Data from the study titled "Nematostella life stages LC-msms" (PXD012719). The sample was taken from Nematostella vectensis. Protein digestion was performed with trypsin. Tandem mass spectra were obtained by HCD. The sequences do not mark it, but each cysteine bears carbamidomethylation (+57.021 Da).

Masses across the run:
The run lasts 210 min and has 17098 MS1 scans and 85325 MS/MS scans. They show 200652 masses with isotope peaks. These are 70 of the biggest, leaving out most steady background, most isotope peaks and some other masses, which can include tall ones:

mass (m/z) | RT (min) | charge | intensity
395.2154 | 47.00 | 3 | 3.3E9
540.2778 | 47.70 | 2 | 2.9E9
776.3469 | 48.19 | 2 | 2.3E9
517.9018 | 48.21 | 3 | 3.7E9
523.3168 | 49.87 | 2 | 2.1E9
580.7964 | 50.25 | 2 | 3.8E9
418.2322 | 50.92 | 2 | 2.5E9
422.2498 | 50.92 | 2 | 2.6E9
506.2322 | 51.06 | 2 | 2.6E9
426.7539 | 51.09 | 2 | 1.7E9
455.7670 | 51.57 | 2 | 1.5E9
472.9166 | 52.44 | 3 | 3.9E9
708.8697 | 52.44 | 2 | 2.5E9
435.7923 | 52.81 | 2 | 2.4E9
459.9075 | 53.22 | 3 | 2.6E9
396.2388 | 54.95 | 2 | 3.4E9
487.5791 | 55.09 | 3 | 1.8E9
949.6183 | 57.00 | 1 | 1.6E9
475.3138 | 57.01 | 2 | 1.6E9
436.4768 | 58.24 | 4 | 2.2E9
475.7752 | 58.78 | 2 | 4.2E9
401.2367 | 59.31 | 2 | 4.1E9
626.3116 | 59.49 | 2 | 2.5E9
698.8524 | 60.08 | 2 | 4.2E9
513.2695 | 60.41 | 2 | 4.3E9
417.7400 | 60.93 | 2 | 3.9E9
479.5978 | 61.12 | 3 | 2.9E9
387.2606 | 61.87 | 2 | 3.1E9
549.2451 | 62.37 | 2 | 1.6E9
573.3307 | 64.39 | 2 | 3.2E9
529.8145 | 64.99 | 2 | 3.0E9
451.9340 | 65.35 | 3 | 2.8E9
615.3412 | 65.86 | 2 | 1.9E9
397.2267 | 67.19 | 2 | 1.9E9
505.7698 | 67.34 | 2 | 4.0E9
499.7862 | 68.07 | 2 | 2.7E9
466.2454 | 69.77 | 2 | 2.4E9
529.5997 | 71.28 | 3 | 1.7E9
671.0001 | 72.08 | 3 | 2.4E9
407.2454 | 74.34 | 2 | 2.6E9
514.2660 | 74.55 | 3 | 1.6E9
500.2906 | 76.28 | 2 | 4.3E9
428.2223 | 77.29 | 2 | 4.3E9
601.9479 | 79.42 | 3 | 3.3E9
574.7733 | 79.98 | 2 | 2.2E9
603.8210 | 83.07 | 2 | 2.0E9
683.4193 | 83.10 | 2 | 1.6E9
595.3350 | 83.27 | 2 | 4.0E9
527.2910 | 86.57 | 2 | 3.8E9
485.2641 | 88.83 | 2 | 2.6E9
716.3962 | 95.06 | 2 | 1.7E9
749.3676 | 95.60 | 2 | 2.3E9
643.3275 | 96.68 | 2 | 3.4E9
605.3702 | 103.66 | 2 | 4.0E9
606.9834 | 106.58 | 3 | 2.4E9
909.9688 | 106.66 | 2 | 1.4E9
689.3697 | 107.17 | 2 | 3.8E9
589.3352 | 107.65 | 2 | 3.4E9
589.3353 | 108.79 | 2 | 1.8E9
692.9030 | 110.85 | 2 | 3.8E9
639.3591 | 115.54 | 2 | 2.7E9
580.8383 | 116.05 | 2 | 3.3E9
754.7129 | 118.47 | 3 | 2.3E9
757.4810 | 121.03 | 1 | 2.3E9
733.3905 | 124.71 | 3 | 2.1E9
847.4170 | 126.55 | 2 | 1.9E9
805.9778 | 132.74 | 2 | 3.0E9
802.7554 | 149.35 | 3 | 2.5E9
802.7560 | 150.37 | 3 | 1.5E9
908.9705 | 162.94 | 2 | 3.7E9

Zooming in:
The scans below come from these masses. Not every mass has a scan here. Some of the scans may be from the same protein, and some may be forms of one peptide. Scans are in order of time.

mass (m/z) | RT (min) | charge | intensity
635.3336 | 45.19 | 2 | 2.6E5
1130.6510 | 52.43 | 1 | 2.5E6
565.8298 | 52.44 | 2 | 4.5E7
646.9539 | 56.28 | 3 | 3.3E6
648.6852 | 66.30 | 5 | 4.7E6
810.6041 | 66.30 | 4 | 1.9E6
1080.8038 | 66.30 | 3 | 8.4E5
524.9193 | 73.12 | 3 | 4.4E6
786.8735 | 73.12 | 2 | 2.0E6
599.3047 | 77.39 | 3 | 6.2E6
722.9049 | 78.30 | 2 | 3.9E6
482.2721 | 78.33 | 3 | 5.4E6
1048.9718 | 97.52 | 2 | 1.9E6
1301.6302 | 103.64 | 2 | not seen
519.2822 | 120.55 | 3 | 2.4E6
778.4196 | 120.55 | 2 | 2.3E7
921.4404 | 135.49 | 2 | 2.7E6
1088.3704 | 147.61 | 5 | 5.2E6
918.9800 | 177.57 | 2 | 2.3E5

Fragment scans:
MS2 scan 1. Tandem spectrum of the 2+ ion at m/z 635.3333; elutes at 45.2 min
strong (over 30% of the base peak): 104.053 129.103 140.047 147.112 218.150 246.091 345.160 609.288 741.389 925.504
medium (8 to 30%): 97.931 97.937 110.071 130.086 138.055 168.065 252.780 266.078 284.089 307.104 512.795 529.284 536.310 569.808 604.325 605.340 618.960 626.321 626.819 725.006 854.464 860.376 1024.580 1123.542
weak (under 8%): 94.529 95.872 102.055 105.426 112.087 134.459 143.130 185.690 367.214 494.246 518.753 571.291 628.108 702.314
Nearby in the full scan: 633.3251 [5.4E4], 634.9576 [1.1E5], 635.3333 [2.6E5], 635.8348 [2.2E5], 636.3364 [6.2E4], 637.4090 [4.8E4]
Assignment: MNVALHKEEAK
ID confidence: very strong, 99%
Source protein: DUF3456 domain-containing protein (NEMVEDRAFT_v1g240423, A7RSQ2)
Peaks accounted for: 147.112 = y1 +K | 218.150 = y2 +A | 604.325 = y5 +KEE | 741.389 = y6 +H | 854.464 = y7 +L | 925.504 = y8 +A | 1024.580 = y9 +V | 512.795 = y9²⁺ | 569.808 = y10²⁺ +N | 246.091 = b2 +MN | 345.160 = b3 +V | 529.284 = b5 +AL | 1123.542 = b10 | 129.103 = y1-H2O | 130.086 = y1-NH3 | 626.321 = p-H2O²⁺ | 626.819 = p-NH3²⁺ | 102.055 = imm E | 104.053 = imm M | 110.071 = imm H

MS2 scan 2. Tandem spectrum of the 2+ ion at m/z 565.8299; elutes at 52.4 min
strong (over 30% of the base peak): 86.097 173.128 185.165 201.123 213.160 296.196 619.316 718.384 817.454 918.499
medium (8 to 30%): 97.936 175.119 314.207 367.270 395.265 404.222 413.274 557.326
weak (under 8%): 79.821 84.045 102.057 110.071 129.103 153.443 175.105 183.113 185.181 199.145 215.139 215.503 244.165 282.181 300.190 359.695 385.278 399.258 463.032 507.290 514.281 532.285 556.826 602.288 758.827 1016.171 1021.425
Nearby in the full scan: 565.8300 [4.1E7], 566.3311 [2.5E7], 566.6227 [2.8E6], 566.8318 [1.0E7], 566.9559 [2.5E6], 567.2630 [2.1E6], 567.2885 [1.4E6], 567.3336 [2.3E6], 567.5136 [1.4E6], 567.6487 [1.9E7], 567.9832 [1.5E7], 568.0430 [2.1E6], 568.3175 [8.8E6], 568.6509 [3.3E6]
Assignment: VLTVVSQTQR
ID confidence: very strong, 99%
Source protein: Large ribosomal subunit protein uL29 (NEMVEDRAFT_v1g246818, A7SQT2)
Peaks accounted for: 175.119 = y1 +R | 404.222 = y3 +TQ | 532.285 = y4 +Q | 619.316 = y5 +S | 718.384 = y6 +V | 359.695 = y6²⁺ | 817.454 = y7 +V | 918.499 = y8 +T | 213.160 = b2 +VL | 314.207 = b3 +T | 413.274 = b4 +V | 602.288 = y5-NH3 | 507.290 = y9-H2O²⁺ | 296.196 = b3-H2O | 395.265 = b4-H2O | 185.165 = a2 | 385.278 = a4 | 556.826 = p-H2O²⁺ | 173.128 = int TV-CO | 183.113 = int TV-H2O | 199.145 = int VV | 201.123 = int TV | 215.139 = int LT | 282.181 = int TVV-H2O | 300.190 = int TVV | 84.045 = imm Q-NH3 | 86.097 = imm L/I | 557.326 = p-H2O²⁺ isotope

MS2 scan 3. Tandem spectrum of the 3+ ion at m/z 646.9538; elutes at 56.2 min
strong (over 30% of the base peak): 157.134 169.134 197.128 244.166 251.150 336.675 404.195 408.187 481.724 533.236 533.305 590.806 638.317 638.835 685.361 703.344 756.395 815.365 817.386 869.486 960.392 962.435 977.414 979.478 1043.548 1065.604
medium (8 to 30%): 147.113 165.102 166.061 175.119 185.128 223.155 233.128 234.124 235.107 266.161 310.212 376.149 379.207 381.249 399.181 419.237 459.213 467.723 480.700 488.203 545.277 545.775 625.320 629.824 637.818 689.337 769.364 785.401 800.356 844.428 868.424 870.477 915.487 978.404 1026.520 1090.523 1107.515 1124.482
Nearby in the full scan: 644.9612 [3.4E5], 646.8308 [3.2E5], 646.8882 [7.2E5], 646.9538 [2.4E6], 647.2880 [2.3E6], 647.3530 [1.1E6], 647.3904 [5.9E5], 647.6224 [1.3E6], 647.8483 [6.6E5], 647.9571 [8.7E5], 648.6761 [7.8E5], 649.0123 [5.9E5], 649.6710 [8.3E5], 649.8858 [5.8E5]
Assignment: none found

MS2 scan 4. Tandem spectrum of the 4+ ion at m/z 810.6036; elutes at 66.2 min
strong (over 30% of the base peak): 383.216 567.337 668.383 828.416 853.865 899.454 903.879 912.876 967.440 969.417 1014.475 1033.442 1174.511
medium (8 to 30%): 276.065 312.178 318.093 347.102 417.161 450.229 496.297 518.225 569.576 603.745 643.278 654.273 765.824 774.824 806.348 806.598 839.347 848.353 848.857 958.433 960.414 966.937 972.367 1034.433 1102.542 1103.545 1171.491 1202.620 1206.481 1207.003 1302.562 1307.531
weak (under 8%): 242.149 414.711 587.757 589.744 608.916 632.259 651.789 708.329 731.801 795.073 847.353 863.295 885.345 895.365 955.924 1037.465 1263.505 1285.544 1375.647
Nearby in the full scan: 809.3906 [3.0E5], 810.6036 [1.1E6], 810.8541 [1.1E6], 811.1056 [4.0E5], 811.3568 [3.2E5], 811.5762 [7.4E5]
Assignment: MTEEEQHSPHTPGSFEIQCDACTAIAHR
ID confidence: very strong, 99%
Source protein: DUF3456 domain-containing protein (NEMVEDRAFT_v1g240423, A7RSQ2)
Peaks accounted for: 312.178 = y2 +HR | 383.216 = y3 +A | 496.297 = y4 +I | 567.337 = y5 +A | 668.383 = y6 +T | 828.416 = y7 +C | 414.711 = y7²⁺ | 899.454 = y8 +A | 450.229 = y8²⁺ | 1014.475 = y9 +D | 1174.511 = y10 +C | 587.757 = y10²⁺ | 1302.562 = y11 +Q | 651.789 = y11²⁺ | 708.329 = y12²⁺ +I | 966.937 = y17²⁺ | 885.345 = b7 | 972.367 = b8 +S | 1206.481 = b10 +PH | 603.745 = b10²⁺ | 1307.531 = b11 +T | 654.273 = b11²⁺ | 774.824 = b14²⁺ +PGS | 848.353 = b15²⁺ +F | 912.876 = b16²⁺ +E | 608.916 = b16³⁺ | 969.417 = b17²⁺ +I | 1033.442 = b18²⁺ +Q | 1285.544 = y11-NH3 | 643.278 = y11-NH3²⁺ | 958.433 = y17-NH3²⁺ | 765.824 = b14-H2O²⁺ | 839.347 = b15-H2O²⁺ | 903.879 = b16-H2O²⁺ | 960.414 = b17-H2O²⁺ | 806.348 = p-NH3⁴⁺ | 242.149 = int IQ | 276.065 = int CD | 347.102 = int CDA | 518.225 = int PGSFE | 806.598 = p-NH3⁴⁺ isotope | 848.857 = b15²⁺ isotope | 967.440 = y17²⁺ isotope

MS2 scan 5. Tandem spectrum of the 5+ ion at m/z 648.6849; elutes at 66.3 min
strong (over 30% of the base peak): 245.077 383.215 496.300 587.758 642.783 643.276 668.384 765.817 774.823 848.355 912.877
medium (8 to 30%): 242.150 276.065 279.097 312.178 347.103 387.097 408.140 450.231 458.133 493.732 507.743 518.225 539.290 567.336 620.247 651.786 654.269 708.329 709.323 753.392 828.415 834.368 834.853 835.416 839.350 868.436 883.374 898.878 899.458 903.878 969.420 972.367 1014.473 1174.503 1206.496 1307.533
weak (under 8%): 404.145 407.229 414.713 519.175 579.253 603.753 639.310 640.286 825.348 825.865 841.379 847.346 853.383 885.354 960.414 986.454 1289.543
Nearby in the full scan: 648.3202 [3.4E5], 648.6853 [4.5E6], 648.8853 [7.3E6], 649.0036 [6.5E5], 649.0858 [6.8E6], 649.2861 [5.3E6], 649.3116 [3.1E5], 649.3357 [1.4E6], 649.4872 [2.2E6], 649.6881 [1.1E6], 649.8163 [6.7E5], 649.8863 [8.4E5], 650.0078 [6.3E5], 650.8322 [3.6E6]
The same neutral mass as scan 4, in a different charge state and at about the same time. The peaks in common include that scan's y7²⁺, y8, y8²⁺, y9, y10, y10²⁺, y11²⁺ and y12²⁺.
Assignment: MTEEEQHSPHTPGSFEIQCDACTAIAHR
ID confidence: very strong, 99%
Source protein: DUF3456 domain-containing protein (NEMVEDRAFT_v1g240423, A7RSQ2)
Peaks accounted for: 312.178 = y2 +HR | 383.215 = y3 +A | 496.300 = y4 +I | 567.336 = y5 +A | 668.384 = y6 +T | 828.415 = y7 +C | 414.713 = y7²⁺ | 899.458 = y8 +A | 450.231 = y8²⁺ | 1014.473 = y9 +D | 507.743 = y9²⁺ | 1174.503 = y10 +C | 587.758 = y10²⁺ | 651.786 = y11²⁺ +Q | 708.329 = y12²⁺ +I | 972.367 = b8 | 1206.496 = b10 +PH | 603.753 = b10²⁺ | 1307.533 = b11 +T | 654.269 = b11²⁺ | 774.823 = b14²⁺ +PGS | 848.355 = b15²⁺ +F | 912.877 = b16²⁺ +E | 969.420 = b17²⁺ +I | 642.783 = y11-H2O²⁺ | 643.276 = y11-NH3²⁺ | 765.817 = b14-H2O²⁺ | 839.350 = b15-H2O²⁺ | 903.878 = b16-H2O²⁺ | 960.414 = b17-H2O²⁺ | 242.150 = int IQ | 276.065 = int CD | 347.103 = int CDA | 518.225 = int PGSFE

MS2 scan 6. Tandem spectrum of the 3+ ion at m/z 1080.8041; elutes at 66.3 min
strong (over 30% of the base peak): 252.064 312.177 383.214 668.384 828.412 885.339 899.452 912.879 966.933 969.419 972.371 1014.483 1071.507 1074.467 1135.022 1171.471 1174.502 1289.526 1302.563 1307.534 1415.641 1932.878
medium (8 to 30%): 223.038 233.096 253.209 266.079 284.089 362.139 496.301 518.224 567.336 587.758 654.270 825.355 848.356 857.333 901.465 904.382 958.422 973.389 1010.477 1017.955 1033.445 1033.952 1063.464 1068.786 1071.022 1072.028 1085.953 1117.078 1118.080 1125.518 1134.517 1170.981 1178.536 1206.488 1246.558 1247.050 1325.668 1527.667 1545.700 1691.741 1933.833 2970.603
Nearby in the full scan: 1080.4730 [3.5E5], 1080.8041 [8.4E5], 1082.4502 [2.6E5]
Assignment: MTEEEQHSPHTPGSFEIQCDACTAIAHR selected as M+1
ID confidence: very strong, 99%
Source protein: DUF3456 domain-containing protein (NEMVEDRAFT_v1g240423, A7RSQ2)
Peaks accounted for: 312.177 = y2 +HR | 383.214 = y3 +A | 496.301 = y4 +I | 567.336 = y5 +A | 668.384 = y6 +T | 828.412 = y7 +C | 899.452 = y8 +A | 1014.483 = y9 +D | 1174.502 = y10 +C | 587.758 = y10²⁺ | 1302.563 = y11 +Q | 1415.641 = y12 +I | 1691.741 = y14 +FE | 1932.878 = y17 +PGS | 966.933 = y17²⁺ | 1134.517 = y20²⁺ +PHT | 1246.558 = y22²⁺ +HS | 233.096 = b2 +MT | 362.139 = b3 +E | 885.339 = b7 | 972.371 = b8 +S | 1206.488 = b10 +PH | 1307.534 = b11 +T | 654.270 = b11²⁺ | 848.356 = b15²⁺ | 912.879 = b16²⁺ +E | 969.419 = b17²⁺ +I | 1033.445 = b18²⁺ +Q | 1170.981 = b20²⁺ +CD | 1527.667 = y13-NH3 | 958.422 = y17-NH3²⁺ | 1125.518 = y20-H2O²⁺ | 1289.526 = b11-H2O | 1074.467 = p-H2O³⁺ | 518.224 = int PGSFE | 1033.952 = b18²⁺ isotope | 1135.022 = y20²⁺ isotope | 1247.050 = y22²⁺ isotope

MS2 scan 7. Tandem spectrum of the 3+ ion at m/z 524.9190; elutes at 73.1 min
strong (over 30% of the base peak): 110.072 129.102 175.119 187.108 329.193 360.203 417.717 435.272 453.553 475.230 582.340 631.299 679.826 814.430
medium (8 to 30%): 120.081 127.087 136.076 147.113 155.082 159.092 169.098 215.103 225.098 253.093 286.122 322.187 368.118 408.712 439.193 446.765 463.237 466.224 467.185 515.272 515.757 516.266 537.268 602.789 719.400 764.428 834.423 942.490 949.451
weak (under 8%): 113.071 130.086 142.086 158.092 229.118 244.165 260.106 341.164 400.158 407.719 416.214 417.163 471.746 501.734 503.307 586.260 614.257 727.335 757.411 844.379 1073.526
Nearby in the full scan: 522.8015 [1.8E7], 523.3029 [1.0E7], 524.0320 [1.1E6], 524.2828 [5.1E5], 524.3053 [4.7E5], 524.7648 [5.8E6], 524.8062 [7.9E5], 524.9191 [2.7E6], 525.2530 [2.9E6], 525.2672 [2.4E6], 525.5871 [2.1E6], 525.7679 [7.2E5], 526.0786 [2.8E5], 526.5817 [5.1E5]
Assignment: DVPGMMQGGGKWPGR
ID confidence: very strong, 99%
Source protein: DUF3456 domain-containing protein (NEMVEDRAFT_v1g240423, A7RSQ2)
Peaks accounted for: 175.119 = y1 +R | 329.193 = y3 +PG | 515.272 = y4 +W | 322.187 = y5²⁺ +K | 757.411 = y7 +GG | 814.430 = y8 +G | 407.719 = y8²⁺ | 942.490 = y9 +Q | 471.746 = y9²⁺ | 1073.526 = y10 +M | 537.268 = y10²⁺ | 602.789 = y11²⁺ +M | 631.299 = y12²⁺ +G | 679.826 = y13²⁺ +P | 453.553 = y13³⁺ | 215.103 = b2 +DV | 158.092 = y1-NH3 | 463.237 = y9-NH3²⁺ | 187.108 = a2 | 286.122 = int PGM | 341.164 = int WPG | 417.163 = int PGMM | 159.092 = imm W

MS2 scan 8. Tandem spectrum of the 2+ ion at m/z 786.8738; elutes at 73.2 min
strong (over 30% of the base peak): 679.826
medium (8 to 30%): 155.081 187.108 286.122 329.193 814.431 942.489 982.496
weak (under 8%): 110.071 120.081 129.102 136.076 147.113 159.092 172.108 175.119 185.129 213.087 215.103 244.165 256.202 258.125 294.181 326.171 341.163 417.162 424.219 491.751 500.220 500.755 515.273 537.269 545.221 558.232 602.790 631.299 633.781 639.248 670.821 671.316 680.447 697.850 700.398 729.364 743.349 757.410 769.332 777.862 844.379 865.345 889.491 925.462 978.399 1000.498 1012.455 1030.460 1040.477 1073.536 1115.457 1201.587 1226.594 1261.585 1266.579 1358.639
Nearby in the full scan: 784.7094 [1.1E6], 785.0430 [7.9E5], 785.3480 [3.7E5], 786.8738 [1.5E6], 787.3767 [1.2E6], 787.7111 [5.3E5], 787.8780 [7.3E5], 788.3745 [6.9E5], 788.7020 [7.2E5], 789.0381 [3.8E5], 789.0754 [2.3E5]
The same neutral mass as scan 7, at another charge and at about the same time. The peaks in common include that scan's y7, y8, y9, y10, y10²⁺, y11²⁺, y12²⁺ and y13²⁺.
Assignment: DVPGMMQGGGKWPGR
ID confidence: very strong, 99%
Source protein: DUF3456 domain-containing protein (NEMVEDRAFT_v1g240423, A7RSQ2)
Peaks accounted for: 175.119 = y1 +R | 329.193 = y3 +PG | 515.273 = y4 +W | 757.410 = y7 +GGK | 814.431 = y8 +G | 942.489 = y9 +Q | 1073.536 = y10 +M | 537.269 = y10²⁺ | 602.790 = y11²⁺ +M | 1261.585 = y12 +G | 631.299 = y12²⁺ | 1358.639 = y13 +P | 679.826 = y13²⁺ | 729.364 = y14²⁺ +V | 215.103 = b2 +DV | 500.220 = b5 +PGM | 925.462 = y9-NH3 | 187.108 = a2 | 777.862 = p-H2O²⁺ | 155.081 = int PG | 286.122 = int PGM | 341.163 = int WPG | 417.162 = int PGMM | 545.221 = int PGMMQ | 159.092 = imm W

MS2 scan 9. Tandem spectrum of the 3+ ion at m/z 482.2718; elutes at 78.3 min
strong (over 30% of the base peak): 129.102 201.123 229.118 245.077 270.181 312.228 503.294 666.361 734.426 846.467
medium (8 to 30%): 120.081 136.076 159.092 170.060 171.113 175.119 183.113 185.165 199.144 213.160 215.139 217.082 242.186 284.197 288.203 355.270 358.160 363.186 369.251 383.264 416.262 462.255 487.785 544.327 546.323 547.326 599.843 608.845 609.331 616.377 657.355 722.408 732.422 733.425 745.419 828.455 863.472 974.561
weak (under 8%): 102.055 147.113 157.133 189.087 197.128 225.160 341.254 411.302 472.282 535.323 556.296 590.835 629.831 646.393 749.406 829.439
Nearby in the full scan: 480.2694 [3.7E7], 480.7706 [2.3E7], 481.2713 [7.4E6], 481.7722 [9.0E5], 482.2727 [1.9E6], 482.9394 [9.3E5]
Assignment: LDELKTELSQLR
ID confidence: very strong, 99%
Source protein: Large ribosomal subunit protein uL29 (NEMVEDRAFT_v1g246818, A7SQT2)
Peaks accounted for: 175.119 = y1 +R | 288.203 = y2 +L | 416.262 = y3 +Q | 503.294 = y4 +S | 616.377 = y5 +L | 745.419 = y6 +E | 846.467 = y7 +T | 974.561 = y8 +K | 487.785 = y8²⁺ | 544.327 = y9²⁺ +L | 608.845 = y10²⁺ +E | 666.361 = y11²⁺ +D | 229.118 = b2 +LD | 358.160 = b3 +E | 828.455 = y7-H2O | 535.323 = y9-H2O²⁺ | 599.843 = y10-H2O²⁺ | 657.355 = y11-H2O²⁺ | 201.123 = a2 | 217.082 = int DE-CO | 242.186 = int LK | 245.077 = int DE | 102.055 = imm E

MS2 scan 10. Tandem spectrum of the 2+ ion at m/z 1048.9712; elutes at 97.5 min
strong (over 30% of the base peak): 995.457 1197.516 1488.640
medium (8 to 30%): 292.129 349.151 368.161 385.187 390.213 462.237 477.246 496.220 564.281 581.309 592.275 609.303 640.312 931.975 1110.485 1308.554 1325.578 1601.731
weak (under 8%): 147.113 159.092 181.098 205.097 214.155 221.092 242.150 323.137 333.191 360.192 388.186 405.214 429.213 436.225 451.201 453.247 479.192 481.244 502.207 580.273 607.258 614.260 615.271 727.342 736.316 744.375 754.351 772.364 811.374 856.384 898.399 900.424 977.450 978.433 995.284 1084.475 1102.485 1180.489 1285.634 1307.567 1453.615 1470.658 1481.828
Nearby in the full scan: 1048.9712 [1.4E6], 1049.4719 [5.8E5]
Assignment: FGYQLYQSDPSGNYSGWK
ID confidence: very strong, 99%
Source protein: Proteasome subunit alpha type-4 (NEMVEDRAFT_v1g148426, A7T700)
Peaks accounted for: 147.113 = y1 +K | 333.191 = y2 +W | 390.213 = y3 +G | 477.246 = y4 +S | 640.312 = y5 +Y | 754.351 = y6 +N | 811.374 = y7 +G | 898.399 = y8 +S | 995.457 = y9 +P | 1110.485 = y10 +D | 1197.516 = y11 +S | 1325.578 = y12 +Q | 1488.640 = y13 +Y | 1601.731 = y14 +L | 205.097 = b2 +FG | 368.161 = b3 +Y | 496.220 = b4 +Q | 609.303 = b5 +L | 772.364 = b6 +Y | 900.424 = b7 +Q | 1102.485 = b9 +SD | 977.450 = y9-H2O | 978.433 = y9-NH3 | 1180.489 = y11-NH3 | 1307.567 = y12-H2O | 1308.554 = y12-NH3 | 736.316 = y13-NH3²⁺ | 856.384 = y15-H2O²⁺ | 479.192 = b4-NH3 | 592.275 = b5-NH3 | 1084.475 = b9-H2O | 581.309 = a5 | 744.375 = a6 | 214.155 = int QL-CO | 221.092 = int GY | 242.150 = int QL | 292.129 = int YQ | 349.151 = int GYQ | 405.214 = int YQL | 462.237 = int GYQL | 159.092 = imm W

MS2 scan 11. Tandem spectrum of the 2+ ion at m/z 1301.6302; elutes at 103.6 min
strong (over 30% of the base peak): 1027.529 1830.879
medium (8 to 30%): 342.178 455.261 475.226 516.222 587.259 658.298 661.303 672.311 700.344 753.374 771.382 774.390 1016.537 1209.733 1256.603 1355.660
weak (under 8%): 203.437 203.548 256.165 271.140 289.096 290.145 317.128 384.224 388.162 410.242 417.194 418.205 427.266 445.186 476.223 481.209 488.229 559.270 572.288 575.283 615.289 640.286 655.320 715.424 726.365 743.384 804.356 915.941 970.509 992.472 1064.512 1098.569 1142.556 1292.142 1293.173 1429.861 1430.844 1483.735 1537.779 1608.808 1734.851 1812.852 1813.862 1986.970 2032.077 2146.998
Assignment: AIAAGACGVPSYQVNDGPVLWGQDR selected as M+1
ID confidence: very strong, 99%
Source protein: C2H2-type domain-containing protein (NEMVEDRAFT_v1g243590, A7S8K4)
Peaks accounted for: 290.145 = y2 +DR | 418.205 = y3 +Q | 475.226 = y4 +G | 661.303 = y5 +W | 774.390 = y6 +L | 970.509 = y8 +PV | 1027.529 = y9 +G | 1142.556 = y10 +D | 1256.603 = y11 +N | 1355.660 = y12 +V | 1483.735 = y13 +Q | 1830.879 = y16 +PSY | 915.941 = y16²⁺ | 1986.970 = y18 +GV | 2146.998 = y19 +C | 256.165 = b3 +AIA | 384.224 = b5 +AG | 455.261 = b6 +A | 615.289 = b7 +C | 672.311 = b8 +G | 771.382 = b9 +V | 1812.852 = y16-H2O | 1813.862 = y16-NH3 | 753.374 = b9-H2O | 427.266 = a6 | 743.384 = a9 | 271.140 = int AAGA | 289.096 = int GAC | 317.128 = int CGV | 342.178 = int QVN | 388.162 = int ACGV | 575.283 = int PSYQV

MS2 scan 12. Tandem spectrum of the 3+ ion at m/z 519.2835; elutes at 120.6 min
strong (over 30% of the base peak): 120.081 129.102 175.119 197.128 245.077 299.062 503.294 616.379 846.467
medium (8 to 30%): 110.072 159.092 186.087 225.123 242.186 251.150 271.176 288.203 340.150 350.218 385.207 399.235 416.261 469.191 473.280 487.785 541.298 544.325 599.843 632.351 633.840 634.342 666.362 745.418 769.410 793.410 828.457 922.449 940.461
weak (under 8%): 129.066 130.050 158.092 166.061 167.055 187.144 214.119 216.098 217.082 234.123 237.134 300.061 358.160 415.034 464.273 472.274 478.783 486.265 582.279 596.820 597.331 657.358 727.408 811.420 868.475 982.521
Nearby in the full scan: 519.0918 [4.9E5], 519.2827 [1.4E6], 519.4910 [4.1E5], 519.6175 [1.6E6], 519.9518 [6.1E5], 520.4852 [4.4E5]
Against scan 9, this peptide measures about 111.04 Da heavier. Shared peaks include scan 9's y3, y4, y5, y6, y7, y8²⁺, y9²⁺ and y11²⁺. Shifted by that mass: scan 9's b2 to 340.150 (b3 here), b3 to 469.191 (b4 here).
Assignment: (pyro)-QLDELKTELSQLR
ID confidence: very strong, 99%
Source protein: Large ribosomal subunit protein uL29 (NEMVEDRAFT_v1g246818, A7SQT2)
Peaks accounted for: 175.119 = y1 +R | 288.203 = y2 +L | 416.261 = y3 +Q | 503.294 = y4 +S | 616.379 = y5 +L | 745.418 = y6 +E | 846.467 = y7 +T | 487.785 = y8²⁺ +K | 544.325 = y9²⁺ +L | 666.362 = y11²⁺ +DE | 225.123 = b2 +(pyro)-QL | 340.150 = b3 +D | 469.191 = b4 +E | 582.279 = b5 +L | 811.420 = b7 +KT | 940.461 = b8 +E | 158.092 = y1-NH3 | 271.176 = y2-NH3 | 399.235 = y3-NH3 | 486.265 = y4-NH3 | 727.408 = y6-H2O | 828.457 = y7-H2O | 478.783 = y8-H2O²⁺ | 599.843 = y10-H2O²⁺ | 657.358 = y11-H2O²⁺ | 793.410 = b7-H2O | 922.449 = b8-H2O | 197.128 = a2 | 216.098 = int SQ | 217.082 = int DE-CO | 242.186 = int LK | 245.077 = int DE | 358.160 = int LDE | 472.274 = int ELKT
Looks chimeric with: LHVKPSISTFTLGQVNVHNPFVR [z=5] - 251.150 = b2 | 350.218 = b3 | 632.351 = y5 | 769.410 = y6 | 868.475 = y7 | 982.521 = y8

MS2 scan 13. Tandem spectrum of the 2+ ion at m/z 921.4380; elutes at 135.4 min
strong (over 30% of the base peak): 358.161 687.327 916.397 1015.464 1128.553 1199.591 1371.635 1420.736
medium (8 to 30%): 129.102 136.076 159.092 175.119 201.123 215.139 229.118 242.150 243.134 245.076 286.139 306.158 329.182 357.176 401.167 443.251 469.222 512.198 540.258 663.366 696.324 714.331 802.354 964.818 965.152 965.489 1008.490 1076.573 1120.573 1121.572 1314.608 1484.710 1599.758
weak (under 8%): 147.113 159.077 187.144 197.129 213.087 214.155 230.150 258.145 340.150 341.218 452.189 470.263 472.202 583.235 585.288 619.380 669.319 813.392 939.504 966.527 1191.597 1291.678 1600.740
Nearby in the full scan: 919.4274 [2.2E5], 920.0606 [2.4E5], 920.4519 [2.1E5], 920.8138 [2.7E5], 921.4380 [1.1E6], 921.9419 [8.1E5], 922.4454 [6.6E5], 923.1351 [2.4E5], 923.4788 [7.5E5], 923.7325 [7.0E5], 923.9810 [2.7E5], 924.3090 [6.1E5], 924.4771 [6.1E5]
Assignment: LEDLGDAIVNDFAYMR
ID confidence: very strong, 99%
Source protein: GOLD domain-containing protein (NEMVEDRAFT_v1g185723, A7S4Z3)
Peaks accounted for: 175.119 = y1 +R | 306.158 = y2 +M | 469.222 = y3 +Y | 540.258 = y4 +A | 687.327 = y5 +F | 802.354 = y6 +D | 916.397 = y7 +N | 1015.464 = y8 +V | 1128.553 = y9 +I | 1199.591 = y10 +A | 1314.608 = y11 +D | 1371.635 = y12 +G | 1484.710 = y13 +L | 1599.758 = y14 +D | 243.134 = b2 +LE | 358.161 = b3 +D | 714.331 = b7 | 340.150 = b3-H2O | 696.324 = b7-H2O | 215.139 = a2 | 201.123 = int DL-CO | 229.118 = int DL | 245.076 = int ED | 286.139 = int DLG | 357.176 = int LGDA | 401.167 = int DLGD | 136.076 = imm Y

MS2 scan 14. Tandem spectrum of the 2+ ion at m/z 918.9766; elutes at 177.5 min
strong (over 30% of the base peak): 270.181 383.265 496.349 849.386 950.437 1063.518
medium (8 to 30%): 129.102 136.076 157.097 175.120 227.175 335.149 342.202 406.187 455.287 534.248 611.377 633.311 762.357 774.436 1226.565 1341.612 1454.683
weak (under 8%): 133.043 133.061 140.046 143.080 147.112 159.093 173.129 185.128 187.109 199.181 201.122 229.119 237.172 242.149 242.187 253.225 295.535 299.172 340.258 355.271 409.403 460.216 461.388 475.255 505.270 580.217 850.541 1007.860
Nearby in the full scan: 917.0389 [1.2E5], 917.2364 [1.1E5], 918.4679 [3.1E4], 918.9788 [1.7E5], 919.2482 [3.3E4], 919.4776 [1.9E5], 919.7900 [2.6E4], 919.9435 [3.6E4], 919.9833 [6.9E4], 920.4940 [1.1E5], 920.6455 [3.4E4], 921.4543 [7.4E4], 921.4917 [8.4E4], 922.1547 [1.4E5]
Assignment: (carb)-LLLLDYLTSEVQACR
ID confidence: strong, 90%
Source protein: Protein FAM98A (NEMVEDRAFT_v1g212843, A7SIL8)
Peaks accounted for: 175.120 = y1 +R | 335.149 = y2 +C | 406.187 = y3 +A | 534.248 = y4 +Q | 633.311 = y5 +V | 762.357 = y6 +E | 849.386 = y7 +S | 950.437 = y8 +T | 1063.518 = y9 +L | 1341.612 = y11 +DY | 1454.683 = y12 +L | 157.097 = b1 +(carb)-L | 270.181 = b2 +L | 383.265 = b3 +L | 496.349 = b4 +L | 611.377 = b5 +D | 774.436 = b6 +Y | 129.102 = a1 | 242.187 = a2 | 355.271 = a3 | 199.181 = int LL-CO | 201.122 = int LD-CO | 227.175 = int LL | 229.119 = int LD | 299.172 = int VQA | 340.258 = int LLL | 342.202 = int LLD | 455.287 = int LLLD | 133.043 = imm C(cam) | 136.076 = imm Y

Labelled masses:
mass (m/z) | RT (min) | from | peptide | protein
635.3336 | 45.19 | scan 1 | MNVALHKEEAK | DUF3456 domain-containing protein (A7RSQ2)
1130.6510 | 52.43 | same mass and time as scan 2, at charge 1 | VLTVVSQTQR | Large ribosomal subunit protein uL29 (A7SQT2)
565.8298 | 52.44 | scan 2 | VLTVVSQTQR | Large ribosomal subunit protein uL29 (A7SQT2)
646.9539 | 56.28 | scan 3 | unknown | -
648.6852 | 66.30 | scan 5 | MTEEEQHSPHTPGSFEIQCDACTAIAHR | DUF3456 domain-containing protein (A7RSQ2)
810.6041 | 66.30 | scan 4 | MTEEEQHSPHTPGSFEIQCDACTAIAHR | DUF3456 domain-containing protein (A7RSQ2)
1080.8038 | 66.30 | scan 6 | MTEEEQHSPHTPGSFEIQCDACTAIAHR selected as M+1 | DUF3456 domain-containing protein (A7RSQ2)
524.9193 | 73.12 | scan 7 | DVPGMMQGGGKWPGR | DUF3456 domain-containing protein (A7RSQ2)
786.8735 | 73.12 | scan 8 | DVPGMMQGGGKWPGR | DUF3456 domain-containing protein (A7RSQ2)
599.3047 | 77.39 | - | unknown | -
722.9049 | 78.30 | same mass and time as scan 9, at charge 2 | LDELKTELSQLR | Large ribosomal subunit protein uL29 (A7SQT2)
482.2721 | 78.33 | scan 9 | LDELKTELSQLR | Large ribosomal subunit protein uL29 (A7SQT2)
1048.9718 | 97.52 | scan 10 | FGYQLYQSDPSGNYSGWK | Proteasome subunit alpha type-4 (A7T700)
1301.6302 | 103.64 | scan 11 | AIAAGACGVPSYQVNDGPVLWGQDR selected as M+1 | C2H2-type domain-containing protein (A7S8K4)
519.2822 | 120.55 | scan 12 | (pyro)-QLDELKTELSQLR | Large ribosomal subunit protein uL29 (A7SQT2)
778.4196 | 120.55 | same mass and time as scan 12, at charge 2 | (pyro)-QLDELKTELSQLR | Large ribosomal subunit protein uL29 (A7SQT2)
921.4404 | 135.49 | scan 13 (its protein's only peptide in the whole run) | LEDLGDAIVNDFAYMR | GOLD domain-containing protein (A7S4Z3) (rests on one peptide)
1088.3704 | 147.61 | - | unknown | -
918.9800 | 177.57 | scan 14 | (carb)-LLLLDYLTSEVQACR | Protein FAM98A (A7SIL8)

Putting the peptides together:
- Scans 1, 4, 5, 6, 7 and 8: 3 peptides of DUF3456 domain-containing protein (NEMVEDRAFT_v1g240423, A7RSQ2). These scans cover residues 28-55, 75-85 and 135-149 of its 214 residues.
- Scans 2, 9 and 12: 3 peptides of Large ribosomal subunit protein uL29 (NEMVEDRAFT_v1g246818, A7SQT2). These scans cover residues 20-32 and 57-66 of its 123 residues.